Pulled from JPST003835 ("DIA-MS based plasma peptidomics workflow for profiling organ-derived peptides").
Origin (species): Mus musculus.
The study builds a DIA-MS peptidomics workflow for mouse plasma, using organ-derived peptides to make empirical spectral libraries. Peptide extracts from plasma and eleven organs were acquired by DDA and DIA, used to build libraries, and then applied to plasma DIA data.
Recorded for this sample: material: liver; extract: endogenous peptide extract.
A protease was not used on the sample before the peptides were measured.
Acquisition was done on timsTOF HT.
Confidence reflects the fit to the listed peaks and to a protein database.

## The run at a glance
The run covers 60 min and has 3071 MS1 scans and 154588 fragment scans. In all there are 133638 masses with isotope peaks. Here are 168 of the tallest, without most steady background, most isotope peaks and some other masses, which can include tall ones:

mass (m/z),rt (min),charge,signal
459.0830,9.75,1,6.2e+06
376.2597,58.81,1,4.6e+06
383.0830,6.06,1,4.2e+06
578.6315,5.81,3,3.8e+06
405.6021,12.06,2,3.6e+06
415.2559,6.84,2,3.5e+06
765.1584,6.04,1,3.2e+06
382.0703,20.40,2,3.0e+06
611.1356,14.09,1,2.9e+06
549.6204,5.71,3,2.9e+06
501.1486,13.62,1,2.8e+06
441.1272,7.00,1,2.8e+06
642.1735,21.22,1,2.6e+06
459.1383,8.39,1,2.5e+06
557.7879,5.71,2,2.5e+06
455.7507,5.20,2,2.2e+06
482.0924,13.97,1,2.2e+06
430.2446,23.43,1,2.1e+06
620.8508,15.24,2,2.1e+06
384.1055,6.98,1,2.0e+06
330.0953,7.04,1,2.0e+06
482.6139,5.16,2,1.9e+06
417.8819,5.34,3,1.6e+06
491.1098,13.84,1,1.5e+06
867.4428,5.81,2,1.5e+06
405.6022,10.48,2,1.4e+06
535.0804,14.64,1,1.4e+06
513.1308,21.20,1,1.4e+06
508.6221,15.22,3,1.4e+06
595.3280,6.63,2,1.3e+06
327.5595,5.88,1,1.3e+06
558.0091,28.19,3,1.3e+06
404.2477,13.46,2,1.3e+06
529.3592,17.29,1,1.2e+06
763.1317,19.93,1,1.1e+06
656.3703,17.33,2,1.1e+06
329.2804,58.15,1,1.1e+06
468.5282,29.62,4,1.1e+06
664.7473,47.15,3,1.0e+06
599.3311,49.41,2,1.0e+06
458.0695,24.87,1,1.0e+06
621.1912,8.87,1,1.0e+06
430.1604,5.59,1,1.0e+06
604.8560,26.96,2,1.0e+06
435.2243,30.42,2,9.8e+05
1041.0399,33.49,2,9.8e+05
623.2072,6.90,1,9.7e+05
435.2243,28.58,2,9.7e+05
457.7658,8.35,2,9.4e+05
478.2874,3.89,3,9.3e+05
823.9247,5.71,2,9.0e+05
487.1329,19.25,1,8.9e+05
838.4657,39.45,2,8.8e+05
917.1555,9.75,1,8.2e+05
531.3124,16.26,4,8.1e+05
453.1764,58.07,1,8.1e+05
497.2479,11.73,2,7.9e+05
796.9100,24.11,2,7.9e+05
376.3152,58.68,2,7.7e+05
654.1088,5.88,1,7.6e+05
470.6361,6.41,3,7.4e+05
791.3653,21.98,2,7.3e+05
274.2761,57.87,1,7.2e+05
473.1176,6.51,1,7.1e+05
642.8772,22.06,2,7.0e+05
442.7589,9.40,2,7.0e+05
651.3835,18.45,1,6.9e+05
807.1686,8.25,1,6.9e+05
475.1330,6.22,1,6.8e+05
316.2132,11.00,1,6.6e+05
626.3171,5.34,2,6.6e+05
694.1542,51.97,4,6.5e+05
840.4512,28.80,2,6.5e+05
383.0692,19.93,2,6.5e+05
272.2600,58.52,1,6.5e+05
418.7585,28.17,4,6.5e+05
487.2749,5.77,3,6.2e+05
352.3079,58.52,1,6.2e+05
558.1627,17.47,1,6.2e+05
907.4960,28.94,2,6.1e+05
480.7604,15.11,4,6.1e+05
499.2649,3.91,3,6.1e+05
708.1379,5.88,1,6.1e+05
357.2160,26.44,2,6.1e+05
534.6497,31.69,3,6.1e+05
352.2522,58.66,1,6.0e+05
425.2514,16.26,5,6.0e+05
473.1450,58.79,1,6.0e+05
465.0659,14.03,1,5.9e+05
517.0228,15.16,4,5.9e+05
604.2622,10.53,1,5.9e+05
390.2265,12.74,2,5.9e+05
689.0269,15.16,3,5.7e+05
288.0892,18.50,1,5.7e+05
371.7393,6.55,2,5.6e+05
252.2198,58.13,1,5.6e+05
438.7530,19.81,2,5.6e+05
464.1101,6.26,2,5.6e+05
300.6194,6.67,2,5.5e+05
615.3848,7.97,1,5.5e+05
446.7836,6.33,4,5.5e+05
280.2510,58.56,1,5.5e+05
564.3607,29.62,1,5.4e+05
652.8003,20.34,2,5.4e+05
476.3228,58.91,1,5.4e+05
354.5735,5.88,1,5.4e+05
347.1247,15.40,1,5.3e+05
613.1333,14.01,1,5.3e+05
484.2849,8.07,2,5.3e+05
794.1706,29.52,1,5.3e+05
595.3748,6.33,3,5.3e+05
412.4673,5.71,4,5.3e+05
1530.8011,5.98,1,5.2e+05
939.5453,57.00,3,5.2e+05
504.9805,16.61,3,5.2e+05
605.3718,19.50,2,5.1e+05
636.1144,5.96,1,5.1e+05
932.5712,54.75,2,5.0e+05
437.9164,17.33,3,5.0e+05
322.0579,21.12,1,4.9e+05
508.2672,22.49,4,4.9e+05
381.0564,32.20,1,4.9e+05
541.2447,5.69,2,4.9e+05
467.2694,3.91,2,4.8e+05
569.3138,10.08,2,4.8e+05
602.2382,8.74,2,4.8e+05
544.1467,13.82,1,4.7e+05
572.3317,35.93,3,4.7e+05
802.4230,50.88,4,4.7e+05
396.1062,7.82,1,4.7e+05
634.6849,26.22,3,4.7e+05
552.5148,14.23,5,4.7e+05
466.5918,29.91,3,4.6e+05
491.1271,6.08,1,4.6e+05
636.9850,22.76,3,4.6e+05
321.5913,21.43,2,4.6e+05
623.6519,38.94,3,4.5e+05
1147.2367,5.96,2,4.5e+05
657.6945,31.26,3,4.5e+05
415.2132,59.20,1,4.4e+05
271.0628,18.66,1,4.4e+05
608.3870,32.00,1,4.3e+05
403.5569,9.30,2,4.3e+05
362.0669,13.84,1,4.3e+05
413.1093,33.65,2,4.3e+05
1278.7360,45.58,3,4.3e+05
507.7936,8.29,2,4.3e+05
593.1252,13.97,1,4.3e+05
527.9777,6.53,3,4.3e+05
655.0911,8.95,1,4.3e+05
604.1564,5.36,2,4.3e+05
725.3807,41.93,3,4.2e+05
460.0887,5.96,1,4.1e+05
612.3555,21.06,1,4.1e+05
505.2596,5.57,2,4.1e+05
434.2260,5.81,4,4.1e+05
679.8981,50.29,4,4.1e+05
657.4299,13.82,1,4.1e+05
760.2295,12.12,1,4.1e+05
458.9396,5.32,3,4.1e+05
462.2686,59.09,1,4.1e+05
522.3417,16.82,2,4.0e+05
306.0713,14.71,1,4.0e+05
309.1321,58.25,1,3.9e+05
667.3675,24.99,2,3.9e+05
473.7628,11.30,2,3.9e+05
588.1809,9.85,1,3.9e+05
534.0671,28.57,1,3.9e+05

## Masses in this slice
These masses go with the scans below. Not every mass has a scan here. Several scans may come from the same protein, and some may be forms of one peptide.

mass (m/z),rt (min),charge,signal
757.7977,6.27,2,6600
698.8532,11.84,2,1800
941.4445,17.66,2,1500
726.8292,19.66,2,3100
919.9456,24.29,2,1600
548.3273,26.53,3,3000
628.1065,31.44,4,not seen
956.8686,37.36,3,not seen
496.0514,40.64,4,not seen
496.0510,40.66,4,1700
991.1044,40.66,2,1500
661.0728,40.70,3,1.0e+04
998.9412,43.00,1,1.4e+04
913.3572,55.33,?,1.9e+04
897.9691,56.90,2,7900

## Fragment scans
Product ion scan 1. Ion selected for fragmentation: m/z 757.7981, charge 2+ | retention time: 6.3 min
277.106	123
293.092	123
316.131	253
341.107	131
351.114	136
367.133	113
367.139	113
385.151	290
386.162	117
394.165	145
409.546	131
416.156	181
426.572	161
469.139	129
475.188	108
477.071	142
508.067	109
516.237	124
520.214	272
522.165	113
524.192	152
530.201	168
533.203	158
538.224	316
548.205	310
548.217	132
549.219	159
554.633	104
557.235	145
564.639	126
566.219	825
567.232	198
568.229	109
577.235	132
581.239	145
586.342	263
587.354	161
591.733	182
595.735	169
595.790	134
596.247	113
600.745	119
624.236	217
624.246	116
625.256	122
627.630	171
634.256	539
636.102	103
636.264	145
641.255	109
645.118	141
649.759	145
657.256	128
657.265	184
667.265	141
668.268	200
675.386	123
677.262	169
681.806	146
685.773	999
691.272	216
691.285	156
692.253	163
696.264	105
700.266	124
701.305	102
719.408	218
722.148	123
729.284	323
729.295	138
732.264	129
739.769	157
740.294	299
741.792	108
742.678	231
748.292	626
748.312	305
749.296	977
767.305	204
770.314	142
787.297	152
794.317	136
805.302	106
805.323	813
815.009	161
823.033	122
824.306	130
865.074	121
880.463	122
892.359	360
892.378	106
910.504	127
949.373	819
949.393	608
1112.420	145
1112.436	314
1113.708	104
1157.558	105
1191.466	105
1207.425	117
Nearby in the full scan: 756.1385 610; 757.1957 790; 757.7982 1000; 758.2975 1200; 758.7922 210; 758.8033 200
Fragment matches: {"y5": 520.21, "y6 +G": 577.24, "y7 +G": 634.26, "y8 +G": 691.29, "y9 +G": 748.29, "y10 +G": 805.32, "y11 +S": 892.36, "y12 +G": 949.37, "y12++": 475.19, "y13 +Y": 1112.44, "y16++ +GGS": 657.26, "y17++ +G": 685.77, "y18++ +S": 729.28, "b5": 316.13, "b7 +SY": 566.22, "b10 +GSG": 767.31, "b11 +G": 824.31, "b18++": 667.27, "y10-H2O": 787.30, "y10-H2O++": 394.17, "b6-H2O": 385.15, "b7-H2O": 548.21, "b9-H2O": 692.25, "a7": 538.22, "precursor-NH3++": 749.30}
Candidates, best first:
1. GSGGGSYGSGGGGGGHGSY	99%
Source protein: Keratin, type II cytoskeletal 1 (KRT1, P04264, Homo sapiens) (or a close relative), a common contaminant

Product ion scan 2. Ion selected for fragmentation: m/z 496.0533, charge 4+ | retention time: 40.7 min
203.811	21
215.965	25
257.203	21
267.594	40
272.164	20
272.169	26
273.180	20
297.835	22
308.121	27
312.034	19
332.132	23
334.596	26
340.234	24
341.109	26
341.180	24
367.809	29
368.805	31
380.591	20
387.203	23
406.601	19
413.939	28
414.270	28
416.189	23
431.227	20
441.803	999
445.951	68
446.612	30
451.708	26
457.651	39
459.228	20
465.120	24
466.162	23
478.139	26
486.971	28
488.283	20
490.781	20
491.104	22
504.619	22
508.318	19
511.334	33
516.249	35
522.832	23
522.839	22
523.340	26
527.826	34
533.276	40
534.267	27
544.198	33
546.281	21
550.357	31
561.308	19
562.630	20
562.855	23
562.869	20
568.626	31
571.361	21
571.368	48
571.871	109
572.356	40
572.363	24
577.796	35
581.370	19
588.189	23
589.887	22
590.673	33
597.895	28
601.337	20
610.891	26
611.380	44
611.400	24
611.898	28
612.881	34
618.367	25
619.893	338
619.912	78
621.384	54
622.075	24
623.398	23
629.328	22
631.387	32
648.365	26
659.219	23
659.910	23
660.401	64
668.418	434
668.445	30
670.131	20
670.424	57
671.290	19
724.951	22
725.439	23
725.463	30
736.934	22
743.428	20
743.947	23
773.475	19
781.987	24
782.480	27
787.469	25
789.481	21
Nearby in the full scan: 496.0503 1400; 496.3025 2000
Fragment matches: {"y2 +PR": 272.17, "y8++": 522.84, "y9++ +P": 571.36, "y10++ +P": 619.89, "y11++ +P": 668.42, "y11+++": 445.95, "y12++ +L": 724.95, "y13++ +N": 781.99, "b3 +TGL": 272.16, "b5 +FN": 533.28, "y5-NH3": 623.40, "y9-NH3++": 562.86, "y10-NH3++": 611.38, "y11-NH3++": 659.91, "y13-NH3++": 773.48, "b5-NH3": 516.25, "b6-NH3": 629.33, "y8++ isotope": 523.34}
Candidates, best first:
1. TGLFNLPPPYKLRLVPR	99%
Source protein: Cytochrome P450 2C44 (Cyp2c23, E9Q5K4)

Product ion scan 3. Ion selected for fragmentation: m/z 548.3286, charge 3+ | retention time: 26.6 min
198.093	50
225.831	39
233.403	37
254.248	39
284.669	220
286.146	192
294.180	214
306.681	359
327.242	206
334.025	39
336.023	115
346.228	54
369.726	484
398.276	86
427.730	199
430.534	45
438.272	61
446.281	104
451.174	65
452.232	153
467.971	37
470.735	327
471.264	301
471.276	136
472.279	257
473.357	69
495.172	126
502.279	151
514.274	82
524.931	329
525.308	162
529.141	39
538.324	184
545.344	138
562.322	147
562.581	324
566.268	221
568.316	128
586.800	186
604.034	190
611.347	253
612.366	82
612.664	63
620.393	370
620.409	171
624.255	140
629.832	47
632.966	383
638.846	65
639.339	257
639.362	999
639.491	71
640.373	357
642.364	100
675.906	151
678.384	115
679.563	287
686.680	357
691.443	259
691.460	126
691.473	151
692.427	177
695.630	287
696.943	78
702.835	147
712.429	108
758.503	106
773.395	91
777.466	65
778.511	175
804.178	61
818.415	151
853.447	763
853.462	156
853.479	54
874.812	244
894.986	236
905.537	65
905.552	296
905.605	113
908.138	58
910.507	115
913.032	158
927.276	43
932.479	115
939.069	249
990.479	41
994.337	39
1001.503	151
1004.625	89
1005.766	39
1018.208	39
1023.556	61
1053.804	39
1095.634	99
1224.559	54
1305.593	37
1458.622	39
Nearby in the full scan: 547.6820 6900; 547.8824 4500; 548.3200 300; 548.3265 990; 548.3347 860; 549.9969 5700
Fragment matches: {"y2 +FK": 294.18, "y5 +VKV": 620.41, "y6 +A": 691.44, "y6++": 346.23, "y8 +DV": 905.55, "y9 +V": 1004.63, "y10++ +A": 538.32, "b5": 471.26, "b6 +P": 568.32, "b6++": 284.67, "b7 +A": 639.36, "b9 +VD": 853.45, "b11 +VA": 1023.56, "y15-H2O++": 777.47, "int VAVK": 398.28}
Candidates, best first:
1. AVRGSPAVDVAVKVFK	99%
Source protein: Transthyretin (Ttr, P07309)

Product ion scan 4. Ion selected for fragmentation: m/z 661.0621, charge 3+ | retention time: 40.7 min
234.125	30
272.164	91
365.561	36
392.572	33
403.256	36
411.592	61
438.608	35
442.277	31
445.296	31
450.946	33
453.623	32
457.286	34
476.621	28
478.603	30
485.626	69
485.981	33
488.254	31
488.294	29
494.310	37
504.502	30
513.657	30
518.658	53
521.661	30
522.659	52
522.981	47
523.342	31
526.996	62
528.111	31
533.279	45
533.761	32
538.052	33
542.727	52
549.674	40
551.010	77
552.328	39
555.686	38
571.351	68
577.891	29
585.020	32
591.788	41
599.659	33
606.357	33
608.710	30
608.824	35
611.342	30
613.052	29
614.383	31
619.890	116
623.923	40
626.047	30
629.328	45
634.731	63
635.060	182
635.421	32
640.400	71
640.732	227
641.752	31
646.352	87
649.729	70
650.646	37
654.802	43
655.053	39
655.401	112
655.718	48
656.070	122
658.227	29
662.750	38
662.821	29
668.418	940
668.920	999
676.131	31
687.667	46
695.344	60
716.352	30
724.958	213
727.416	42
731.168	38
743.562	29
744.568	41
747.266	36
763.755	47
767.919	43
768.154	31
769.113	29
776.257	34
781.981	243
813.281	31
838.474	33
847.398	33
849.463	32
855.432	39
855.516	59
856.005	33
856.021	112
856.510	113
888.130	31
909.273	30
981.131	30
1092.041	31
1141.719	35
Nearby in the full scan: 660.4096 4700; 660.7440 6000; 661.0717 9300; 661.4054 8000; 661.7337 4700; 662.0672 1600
Same neutral mass as scan 2, in a different charge state and at about the same time. The peaks in common include that scan's b3, b5, y10++, y11++, y12++ and y13++.
Fragment matches: {"y9": 1141.72, "y10++ +P": 619.89, "y11++ +P": 668.42, "y12++ +L": 724.96, "y13++ +N": 781.98, "b3 +TGL": 272.16, "b5 +FN": 533.28, "b6 +L": 646.35, "b15++": 855.52, "b6-NH3": 629.33, "precursor-H2O+++": 655.05, "y11++ isotope": 668.92, "b15++ isotope": 856.02}
Candidates, best first:
1. TGLFNLPPPYKLRLVPR	90%
Source protein: Cytochrome P450 2C44 (Cyp2c23, E9Q5K4)

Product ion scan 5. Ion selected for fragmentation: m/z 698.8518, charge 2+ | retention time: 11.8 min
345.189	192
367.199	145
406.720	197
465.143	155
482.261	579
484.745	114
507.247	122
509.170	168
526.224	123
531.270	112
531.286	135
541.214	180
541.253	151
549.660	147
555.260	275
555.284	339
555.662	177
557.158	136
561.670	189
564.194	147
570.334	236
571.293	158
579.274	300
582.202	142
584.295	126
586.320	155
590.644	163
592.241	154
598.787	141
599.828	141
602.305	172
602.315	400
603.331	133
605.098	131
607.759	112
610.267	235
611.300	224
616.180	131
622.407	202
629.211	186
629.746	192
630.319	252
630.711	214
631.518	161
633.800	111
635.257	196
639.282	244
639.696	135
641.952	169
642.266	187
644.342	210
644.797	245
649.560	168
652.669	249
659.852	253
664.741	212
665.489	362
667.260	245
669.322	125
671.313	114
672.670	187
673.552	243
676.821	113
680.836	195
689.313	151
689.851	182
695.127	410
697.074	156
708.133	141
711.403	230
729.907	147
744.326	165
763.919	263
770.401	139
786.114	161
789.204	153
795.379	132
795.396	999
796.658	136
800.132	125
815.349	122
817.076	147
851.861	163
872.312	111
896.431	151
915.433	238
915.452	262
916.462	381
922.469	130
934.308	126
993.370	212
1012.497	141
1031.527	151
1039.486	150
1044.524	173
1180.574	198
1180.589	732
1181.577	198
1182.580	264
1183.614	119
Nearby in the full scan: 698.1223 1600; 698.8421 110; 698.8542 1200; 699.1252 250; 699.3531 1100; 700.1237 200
Fragment matches: {"y5": 482.26, "y8 +PTD": 795.40, "b5": 531.27, "b6 +A": 602.32, "b9 +PTD": 915.43, "b10 +P": 1012.50, "b11++ +P": 555.28, "b12 +A": 1180.59, "y4-H2O": 367.20, "y6-H2O": 579.27, "b6-H2O": 584.30, "b13-H2O++": 630.32, "precursor-H2O++": 689.85}
Candidates, best first:
1. KETATAPTDPPAPT	90%
Source protein: ATP-dependent Clp protease proteolytic subunit, mitochondrial (Clpp, O88696)

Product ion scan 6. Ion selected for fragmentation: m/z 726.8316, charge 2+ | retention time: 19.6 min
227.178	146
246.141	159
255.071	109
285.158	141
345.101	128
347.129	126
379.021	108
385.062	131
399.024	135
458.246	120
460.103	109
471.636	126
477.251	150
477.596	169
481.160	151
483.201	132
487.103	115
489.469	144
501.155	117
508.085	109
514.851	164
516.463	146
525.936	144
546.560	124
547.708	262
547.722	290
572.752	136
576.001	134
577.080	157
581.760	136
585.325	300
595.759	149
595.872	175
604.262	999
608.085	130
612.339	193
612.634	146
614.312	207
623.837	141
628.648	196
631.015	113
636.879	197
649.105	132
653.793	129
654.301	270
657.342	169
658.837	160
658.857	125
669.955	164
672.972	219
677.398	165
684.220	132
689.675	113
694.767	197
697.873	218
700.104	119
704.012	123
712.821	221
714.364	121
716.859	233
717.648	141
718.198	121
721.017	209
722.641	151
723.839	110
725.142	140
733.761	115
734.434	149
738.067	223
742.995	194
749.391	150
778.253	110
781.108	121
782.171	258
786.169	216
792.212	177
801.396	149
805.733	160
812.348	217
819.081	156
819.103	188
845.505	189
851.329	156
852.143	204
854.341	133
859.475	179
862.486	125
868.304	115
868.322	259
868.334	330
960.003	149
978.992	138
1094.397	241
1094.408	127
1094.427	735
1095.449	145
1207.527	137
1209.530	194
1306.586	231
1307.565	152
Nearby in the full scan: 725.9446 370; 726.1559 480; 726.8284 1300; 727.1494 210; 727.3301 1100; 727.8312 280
Fragment matches: {"y2 +VQ": 246.14, "y5 +PEL": 585.33, "y6 +E": 714.36, "b8": 868.33, "b10 +PE": 1094.43, "b11 +L": 1207.53, "b12 +V": 1306.59}
Candidates, best first:
1. PPQDGEDEPELVQ	90%
Source protein: ATP-dependent Clp protease proteolytic subunit, mitochondrial (Clpp, O88696)

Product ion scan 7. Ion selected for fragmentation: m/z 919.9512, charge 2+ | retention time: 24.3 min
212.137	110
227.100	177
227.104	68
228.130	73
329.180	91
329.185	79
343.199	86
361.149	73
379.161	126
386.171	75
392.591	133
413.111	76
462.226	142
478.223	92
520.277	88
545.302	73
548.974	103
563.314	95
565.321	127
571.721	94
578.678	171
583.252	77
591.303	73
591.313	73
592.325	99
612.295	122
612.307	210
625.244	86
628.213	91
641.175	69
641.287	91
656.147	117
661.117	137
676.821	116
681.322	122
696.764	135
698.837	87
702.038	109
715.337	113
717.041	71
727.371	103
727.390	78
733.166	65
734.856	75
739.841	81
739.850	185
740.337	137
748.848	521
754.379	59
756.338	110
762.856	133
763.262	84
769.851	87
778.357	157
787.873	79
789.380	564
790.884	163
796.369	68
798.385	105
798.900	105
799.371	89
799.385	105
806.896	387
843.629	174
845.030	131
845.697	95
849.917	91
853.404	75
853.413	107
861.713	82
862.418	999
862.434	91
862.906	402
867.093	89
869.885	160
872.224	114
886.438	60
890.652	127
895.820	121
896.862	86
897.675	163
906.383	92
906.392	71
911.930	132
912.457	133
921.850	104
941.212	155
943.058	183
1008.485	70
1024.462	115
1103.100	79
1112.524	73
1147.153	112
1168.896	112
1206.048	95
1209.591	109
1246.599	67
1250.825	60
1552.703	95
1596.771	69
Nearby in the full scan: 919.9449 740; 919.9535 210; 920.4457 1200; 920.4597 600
Fragment matches: {"y3 +VQP": 343.20, "y7": 727.37, "y12++": 681.32, "y13++ +Y": 762.86, "b3 +AVG": 228.13, "b5 +SY": 478.22, "b6 +I": 591.31, "b7 +Y": 754.38, "b10 +DKD": 1112.52, "b11 +P": 1209.59, "b14++ +EGT": 748.85, "b15++ +V": 798.39, "b16++ +Q": 862.42, "y2-NH3": 227.10, "y6-H2O": 612.30, "b14-H2O++": 739.84, "b14-NH3++": 740.34, "b15-H2O++": 789.38, "b16-H2O++": 853.40, "int TVQ": 329.18, "int IYDK": 520.28}
Candidates, best first:
1. AVGSYIYDKDPEGTVQP	99%
Source protein: Cysteine-rich protein 2 (Crip2, Q9DCT8)

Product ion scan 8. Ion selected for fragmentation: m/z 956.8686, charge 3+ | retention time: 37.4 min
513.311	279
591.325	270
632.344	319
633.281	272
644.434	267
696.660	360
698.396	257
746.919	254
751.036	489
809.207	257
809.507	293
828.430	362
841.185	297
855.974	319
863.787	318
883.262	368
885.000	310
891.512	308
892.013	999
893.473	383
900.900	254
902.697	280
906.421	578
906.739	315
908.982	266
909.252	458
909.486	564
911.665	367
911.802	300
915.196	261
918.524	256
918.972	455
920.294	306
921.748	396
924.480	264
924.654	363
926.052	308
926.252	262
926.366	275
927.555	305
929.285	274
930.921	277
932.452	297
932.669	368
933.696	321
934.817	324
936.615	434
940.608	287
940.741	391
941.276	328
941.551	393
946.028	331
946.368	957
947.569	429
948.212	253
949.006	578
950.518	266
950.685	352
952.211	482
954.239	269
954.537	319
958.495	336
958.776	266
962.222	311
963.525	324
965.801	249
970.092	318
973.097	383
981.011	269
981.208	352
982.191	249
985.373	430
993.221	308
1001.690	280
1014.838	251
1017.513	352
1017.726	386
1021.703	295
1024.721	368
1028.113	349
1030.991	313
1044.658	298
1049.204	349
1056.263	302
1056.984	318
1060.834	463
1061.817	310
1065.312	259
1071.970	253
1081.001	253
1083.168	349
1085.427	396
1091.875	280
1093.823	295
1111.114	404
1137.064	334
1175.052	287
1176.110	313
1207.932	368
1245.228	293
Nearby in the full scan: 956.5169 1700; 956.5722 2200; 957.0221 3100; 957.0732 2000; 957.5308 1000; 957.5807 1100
Fragment matches: none
Candidates, best first: no peptide assigned

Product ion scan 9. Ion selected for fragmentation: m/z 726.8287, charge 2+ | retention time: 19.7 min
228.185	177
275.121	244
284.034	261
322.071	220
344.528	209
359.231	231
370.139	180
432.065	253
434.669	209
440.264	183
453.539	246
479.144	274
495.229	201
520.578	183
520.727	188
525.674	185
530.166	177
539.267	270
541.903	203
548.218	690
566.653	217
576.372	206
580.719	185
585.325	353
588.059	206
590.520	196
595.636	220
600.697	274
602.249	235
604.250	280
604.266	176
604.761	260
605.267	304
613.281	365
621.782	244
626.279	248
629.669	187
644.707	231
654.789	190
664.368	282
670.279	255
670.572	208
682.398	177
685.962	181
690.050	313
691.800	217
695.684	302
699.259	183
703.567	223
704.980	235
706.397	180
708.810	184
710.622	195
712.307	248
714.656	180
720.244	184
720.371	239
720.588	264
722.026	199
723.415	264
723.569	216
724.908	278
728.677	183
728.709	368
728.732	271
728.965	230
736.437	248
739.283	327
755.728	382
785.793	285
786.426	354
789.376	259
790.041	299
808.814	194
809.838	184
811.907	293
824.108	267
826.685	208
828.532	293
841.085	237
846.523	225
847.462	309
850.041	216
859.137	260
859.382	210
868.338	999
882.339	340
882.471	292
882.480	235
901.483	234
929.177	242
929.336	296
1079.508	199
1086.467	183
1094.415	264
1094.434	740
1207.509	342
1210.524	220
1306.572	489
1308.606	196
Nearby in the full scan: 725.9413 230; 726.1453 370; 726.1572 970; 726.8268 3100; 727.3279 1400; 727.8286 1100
The same precursor as scan 6 and at about the same time. Shared peaks include that scan's b8, b10, b11, b12 and y5.
Fragment matches: {"y3 +LVQ": 359.23, "y5 +PE": 585.33, "b5": 495.23, "b7 +ED": 739.28, "b8 +E": 868.34, "b10 +PE": 1094.43, "b11 +L": 1207.51, "b12 +V": 1306.57}
Candidates, best first:
1. PPQDGEDEPELVQ	90%
Source protein: ATP-dependent Clp protease proteolytic subunit, mitochondrial (Clpp, O88696)

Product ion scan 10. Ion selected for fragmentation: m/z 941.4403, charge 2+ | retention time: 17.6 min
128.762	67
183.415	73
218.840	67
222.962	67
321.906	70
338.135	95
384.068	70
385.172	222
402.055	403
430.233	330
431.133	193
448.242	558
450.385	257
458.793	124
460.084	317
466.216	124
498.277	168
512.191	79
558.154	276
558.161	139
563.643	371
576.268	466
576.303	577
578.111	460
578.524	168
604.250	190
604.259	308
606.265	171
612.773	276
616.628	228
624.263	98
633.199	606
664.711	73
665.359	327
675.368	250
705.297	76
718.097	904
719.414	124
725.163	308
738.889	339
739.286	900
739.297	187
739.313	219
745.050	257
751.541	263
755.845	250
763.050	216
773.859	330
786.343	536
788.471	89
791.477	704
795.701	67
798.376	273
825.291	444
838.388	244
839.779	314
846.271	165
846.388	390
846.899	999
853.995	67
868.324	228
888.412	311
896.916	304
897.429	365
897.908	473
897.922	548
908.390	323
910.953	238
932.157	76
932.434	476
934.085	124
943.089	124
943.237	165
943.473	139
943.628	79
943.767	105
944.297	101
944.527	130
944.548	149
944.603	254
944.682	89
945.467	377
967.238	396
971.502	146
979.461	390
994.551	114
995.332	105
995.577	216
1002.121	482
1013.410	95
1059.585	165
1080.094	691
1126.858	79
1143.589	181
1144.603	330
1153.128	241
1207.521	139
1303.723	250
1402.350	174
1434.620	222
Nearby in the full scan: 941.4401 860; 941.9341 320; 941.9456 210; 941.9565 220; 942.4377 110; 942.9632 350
Compared with scan 6, the neutral mass is about 429.22 Da heavier. The peaks in common include scan 6's b8 and b11. Shifted by that mass: scan 6's y2 to 675.37 (y6 here), y6 to 1143.59 (y10 here).
Fragment matches: {"y4": 448.24, "y5 +Q": 576.30, "y6 +V": 675.37, "y10": 1143.59, "b6": 624.26, "b7 +D": 739.29, "b8 +E": 868.32, "b11 +PEL": 1207.52, "b13 +VQ": 1434.62, "b15++ +KE": 846.39, "b16++ +T": 896.92, "y4-H2O": 430.23, "b16-NH3++": 888.41, "precursor-H2O++": 932.43}
Candidates, best first:
1. PPQDGEDEPELVQKETA	99%
Source protein: ATP-dependent Clp protease proteolytic subunit, mitochondrial (Clpp, O88696)

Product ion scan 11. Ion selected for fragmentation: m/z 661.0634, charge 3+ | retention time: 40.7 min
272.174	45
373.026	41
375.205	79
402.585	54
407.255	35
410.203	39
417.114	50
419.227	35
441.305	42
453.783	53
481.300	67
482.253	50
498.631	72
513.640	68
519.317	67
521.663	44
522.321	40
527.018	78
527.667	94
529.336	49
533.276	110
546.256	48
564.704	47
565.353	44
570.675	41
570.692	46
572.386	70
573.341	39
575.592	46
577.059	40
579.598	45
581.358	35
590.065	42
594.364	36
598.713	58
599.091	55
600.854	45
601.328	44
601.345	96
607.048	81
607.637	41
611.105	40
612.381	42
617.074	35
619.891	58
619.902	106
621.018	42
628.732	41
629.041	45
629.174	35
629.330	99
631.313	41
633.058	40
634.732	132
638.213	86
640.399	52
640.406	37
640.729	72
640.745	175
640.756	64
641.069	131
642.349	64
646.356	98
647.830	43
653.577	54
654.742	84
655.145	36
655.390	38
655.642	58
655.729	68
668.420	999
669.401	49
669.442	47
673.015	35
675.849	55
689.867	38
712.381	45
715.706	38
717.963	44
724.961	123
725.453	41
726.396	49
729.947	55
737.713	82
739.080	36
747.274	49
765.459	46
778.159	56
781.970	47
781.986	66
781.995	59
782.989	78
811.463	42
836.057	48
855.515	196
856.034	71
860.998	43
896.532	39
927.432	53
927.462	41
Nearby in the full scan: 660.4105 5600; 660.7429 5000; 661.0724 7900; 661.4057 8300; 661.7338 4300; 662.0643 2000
Same precursor as scan 4 and at about the same time. Shared peaks include scan 4's b5, b6, b15++, y10++, y11++, y12++ and y13++.
Fragment matches: {"y2 +PR": 272.17, "y7++": 441.31, "y10++ +PPY": 619.89, "y11++ +P": 668.42, "y12++ +L": 724.96, "y13++ +N": 781.99, "b4": 419.23, "b5 +N": 533.28, "b6 +L": 646.36, "b15++": 855.52, "b6-NH3": 629.33, "b7-NH3": 726.40, "precursor-NH3+++": 655.39, "int LFN": 375.21, "precursor-NH3+++ isotope": 655.73}
Candidates, best first:
1. TGLFNLPPPYKLRLVPR	90%
Source protein: Cytochrome P450 2C44 (Cyp2c23, E9Q5K4)

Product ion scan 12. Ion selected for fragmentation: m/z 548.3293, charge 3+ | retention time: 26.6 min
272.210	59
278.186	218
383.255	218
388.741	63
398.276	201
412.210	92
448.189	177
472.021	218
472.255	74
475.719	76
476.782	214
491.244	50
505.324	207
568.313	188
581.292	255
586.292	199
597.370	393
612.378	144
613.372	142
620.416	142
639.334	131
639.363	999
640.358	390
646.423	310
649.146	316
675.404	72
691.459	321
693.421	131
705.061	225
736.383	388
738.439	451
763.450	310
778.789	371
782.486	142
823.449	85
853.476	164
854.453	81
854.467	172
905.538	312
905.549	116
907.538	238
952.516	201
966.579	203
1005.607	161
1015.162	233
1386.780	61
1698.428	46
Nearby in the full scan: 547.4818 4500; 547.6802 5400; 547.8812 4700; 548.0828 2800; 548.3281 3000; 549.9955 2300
Same precursor as scan 3 and at about the same time. Shared peaks include that scan's b6, b7, y5, y6 and y8.
Fragment matches: {"y5": 620.42, "y6 +A": 691.46, "y8 +DV": 905.55, "b6": 568.31, "b7 +A": 639.36, "b8 +V": 738.44, "b10 +DV": 952.52, "b14++": 675.40, "int VAVK": 398.28}
Candidates, best first:
1. AVRGSPAVDVAVKVFK	90%
Source protein: Transthyretin (Ttr, P07309)

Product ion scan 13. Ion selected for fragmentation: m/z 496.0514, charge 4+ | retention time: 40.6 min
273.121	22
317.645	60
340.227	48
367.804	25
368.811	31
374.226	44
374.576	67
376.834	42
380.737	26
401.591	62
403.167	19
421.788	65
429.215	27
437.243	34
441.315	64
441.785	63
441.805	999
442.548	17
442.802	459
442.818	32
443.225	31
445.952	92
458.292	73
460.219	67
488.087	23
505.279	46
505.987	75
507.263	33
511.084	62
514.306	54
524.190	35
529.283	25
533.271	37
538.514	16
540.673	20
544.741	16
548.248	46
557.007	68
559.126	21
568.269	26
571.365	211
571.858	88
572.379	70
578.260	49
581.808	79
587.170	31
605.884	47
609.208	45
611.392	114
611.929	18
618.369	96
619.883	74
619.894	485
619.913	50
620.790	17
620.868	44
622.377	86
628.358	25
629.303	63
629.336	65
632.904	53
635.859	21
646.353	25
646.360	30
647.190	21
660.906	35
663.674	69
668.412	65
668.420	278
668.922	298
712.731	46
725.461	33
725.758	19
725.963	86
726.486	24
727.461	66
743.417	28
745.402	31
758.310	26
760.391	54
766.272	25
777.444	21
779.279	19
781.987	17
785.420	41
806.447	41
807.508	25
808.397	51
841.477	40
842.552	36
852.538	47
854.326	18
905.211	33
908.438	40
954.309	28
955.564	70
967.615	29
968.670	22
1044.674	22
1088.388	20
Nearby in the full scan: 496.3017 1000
Same precursor as scan 2 and at about the same time. Recurring here: that scan's b5, y9++, y10++, y11++, y11+++ and y13++.
Fragment matches: {"y7++": 441.32, "y8 +Y": 1044.67, "y9++ +P": 571.37, "y10++ +P": 619.89, "y11++ +P": 668.42, "y11+++": 445.95, "y13++ +NL": 781.99, "b5": 533.27, "b6 +L": 646.35, "b7 +P": 743.42, "y10-NH3++": 611.39, "b6-H2O": 628.36, "b6-NH3": 629.34, "a5": 505.28, "a6": 618.37, "y11++ isotope": 668.92}
Candidates, best first:
1. TGLFNLPPPYKLRLVPR	90%
Source protein: Cytochrome P450 2C44 (Cyp2c23, E9Q5K4)

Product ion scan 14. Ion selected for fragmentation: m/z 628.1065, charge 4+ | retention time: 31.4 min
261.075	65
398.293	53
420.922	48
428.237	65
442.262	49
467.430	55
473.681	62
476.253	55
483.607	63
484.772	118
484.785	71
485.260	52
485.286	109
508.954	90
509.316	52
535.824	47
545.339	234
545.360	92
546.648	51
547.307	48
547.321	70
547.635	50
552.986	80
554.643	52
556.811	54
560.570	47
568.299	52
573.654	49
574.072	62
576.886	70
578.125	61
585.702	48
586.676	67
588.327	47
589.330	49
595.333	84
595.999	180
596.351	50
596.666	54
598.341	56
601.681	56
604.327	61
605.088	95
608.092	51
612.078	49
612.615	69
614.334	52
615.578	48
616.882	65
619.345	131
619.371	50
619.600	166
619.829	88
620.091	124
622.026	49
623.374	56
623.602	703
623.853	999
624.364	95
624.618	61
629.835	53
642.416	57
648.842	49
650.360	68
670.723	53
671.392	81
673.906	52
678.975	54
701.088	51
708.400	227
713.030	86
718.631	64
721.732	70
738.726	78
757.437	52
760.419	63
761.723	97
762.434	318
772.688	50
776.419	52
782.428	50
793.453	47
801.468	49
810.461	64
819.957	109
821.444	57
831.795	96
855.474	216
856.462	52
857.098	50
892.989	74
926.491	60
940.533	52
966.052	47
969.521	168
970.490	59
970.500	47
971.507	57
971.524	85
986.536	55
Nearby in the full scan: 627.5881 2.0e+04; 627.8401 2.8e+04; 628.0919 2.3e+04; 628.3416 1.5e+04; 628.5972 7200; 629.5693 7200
Fragment matches: {"y5": 545.34, "y6 +Y": 708.40, "y7 +F": 855.47, "y7++": 428.24, "y8 +D": 970.50, "y13++": 762.43, "y14++ +D": 819.96, "y16++ +IK": 940.53, "b8": 986.54, "b8-NH3": 969.52, "b8-H2O++": 484.77, "b8-NH3++": 485.26, "b15-NH3++": 892.99, "precursor-H2O++++": 623.60, "precursor-NH3++++": 623.85, "y8 isotope": 971.51}
Candidates, best first:
1. QTMLRIKDPKKSLDFYTRVLG	90%
Source protein: Lactoylglutathione lyase (Glo1, Q9CPU0)

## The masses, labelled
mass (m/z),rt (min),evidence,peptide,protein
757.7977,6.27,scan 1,GSGGGSYGSGGGGGGHGSY,"KRT1 of Homo sapiens (or a close relative), a contaminant"
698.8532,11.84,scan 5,KETATAPTDPPAPT,Clpp
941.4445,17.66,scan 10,PPQDGEDEPELVQKETA,Clpp
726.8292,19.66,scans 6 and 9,PPQDGEDEPELVQ,Clpp
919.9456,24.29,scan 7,AVGSYIYDKDPEGTVQP,Crip2
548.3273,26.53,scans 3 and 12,AVRGSPAVDVAVKVFK,Ttr
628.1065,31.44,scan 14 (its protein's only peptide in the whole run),QTMLRIKDPKKSLDFYTRVLG,Glo1 (rests on one peptide)
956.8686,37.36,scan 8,not assigned,-
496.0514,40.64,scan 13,TGLFNLPPPYKLRLVPR,Cyp2c23
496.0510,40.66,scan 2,TGLFNLPPPYKLRLVPR,Cyp2c23
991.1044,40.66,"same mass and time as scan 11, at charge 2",TGLFNLPPPYKLRLVPR,Cyp2c23
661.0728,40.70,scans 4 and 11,TGLFNLPPPYKLRLVPR,Cyp2c23
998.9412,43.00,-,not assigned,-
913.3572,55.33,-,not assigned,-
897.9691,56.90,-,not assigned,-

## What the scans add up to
- Scans 5, 6, 9 and 10: 3 peptides of ATP-dependent Clp protease proteolytic subunit, mitochondrial (Clpp, O88696). These scans cover residues 244-270 of its 272 residues.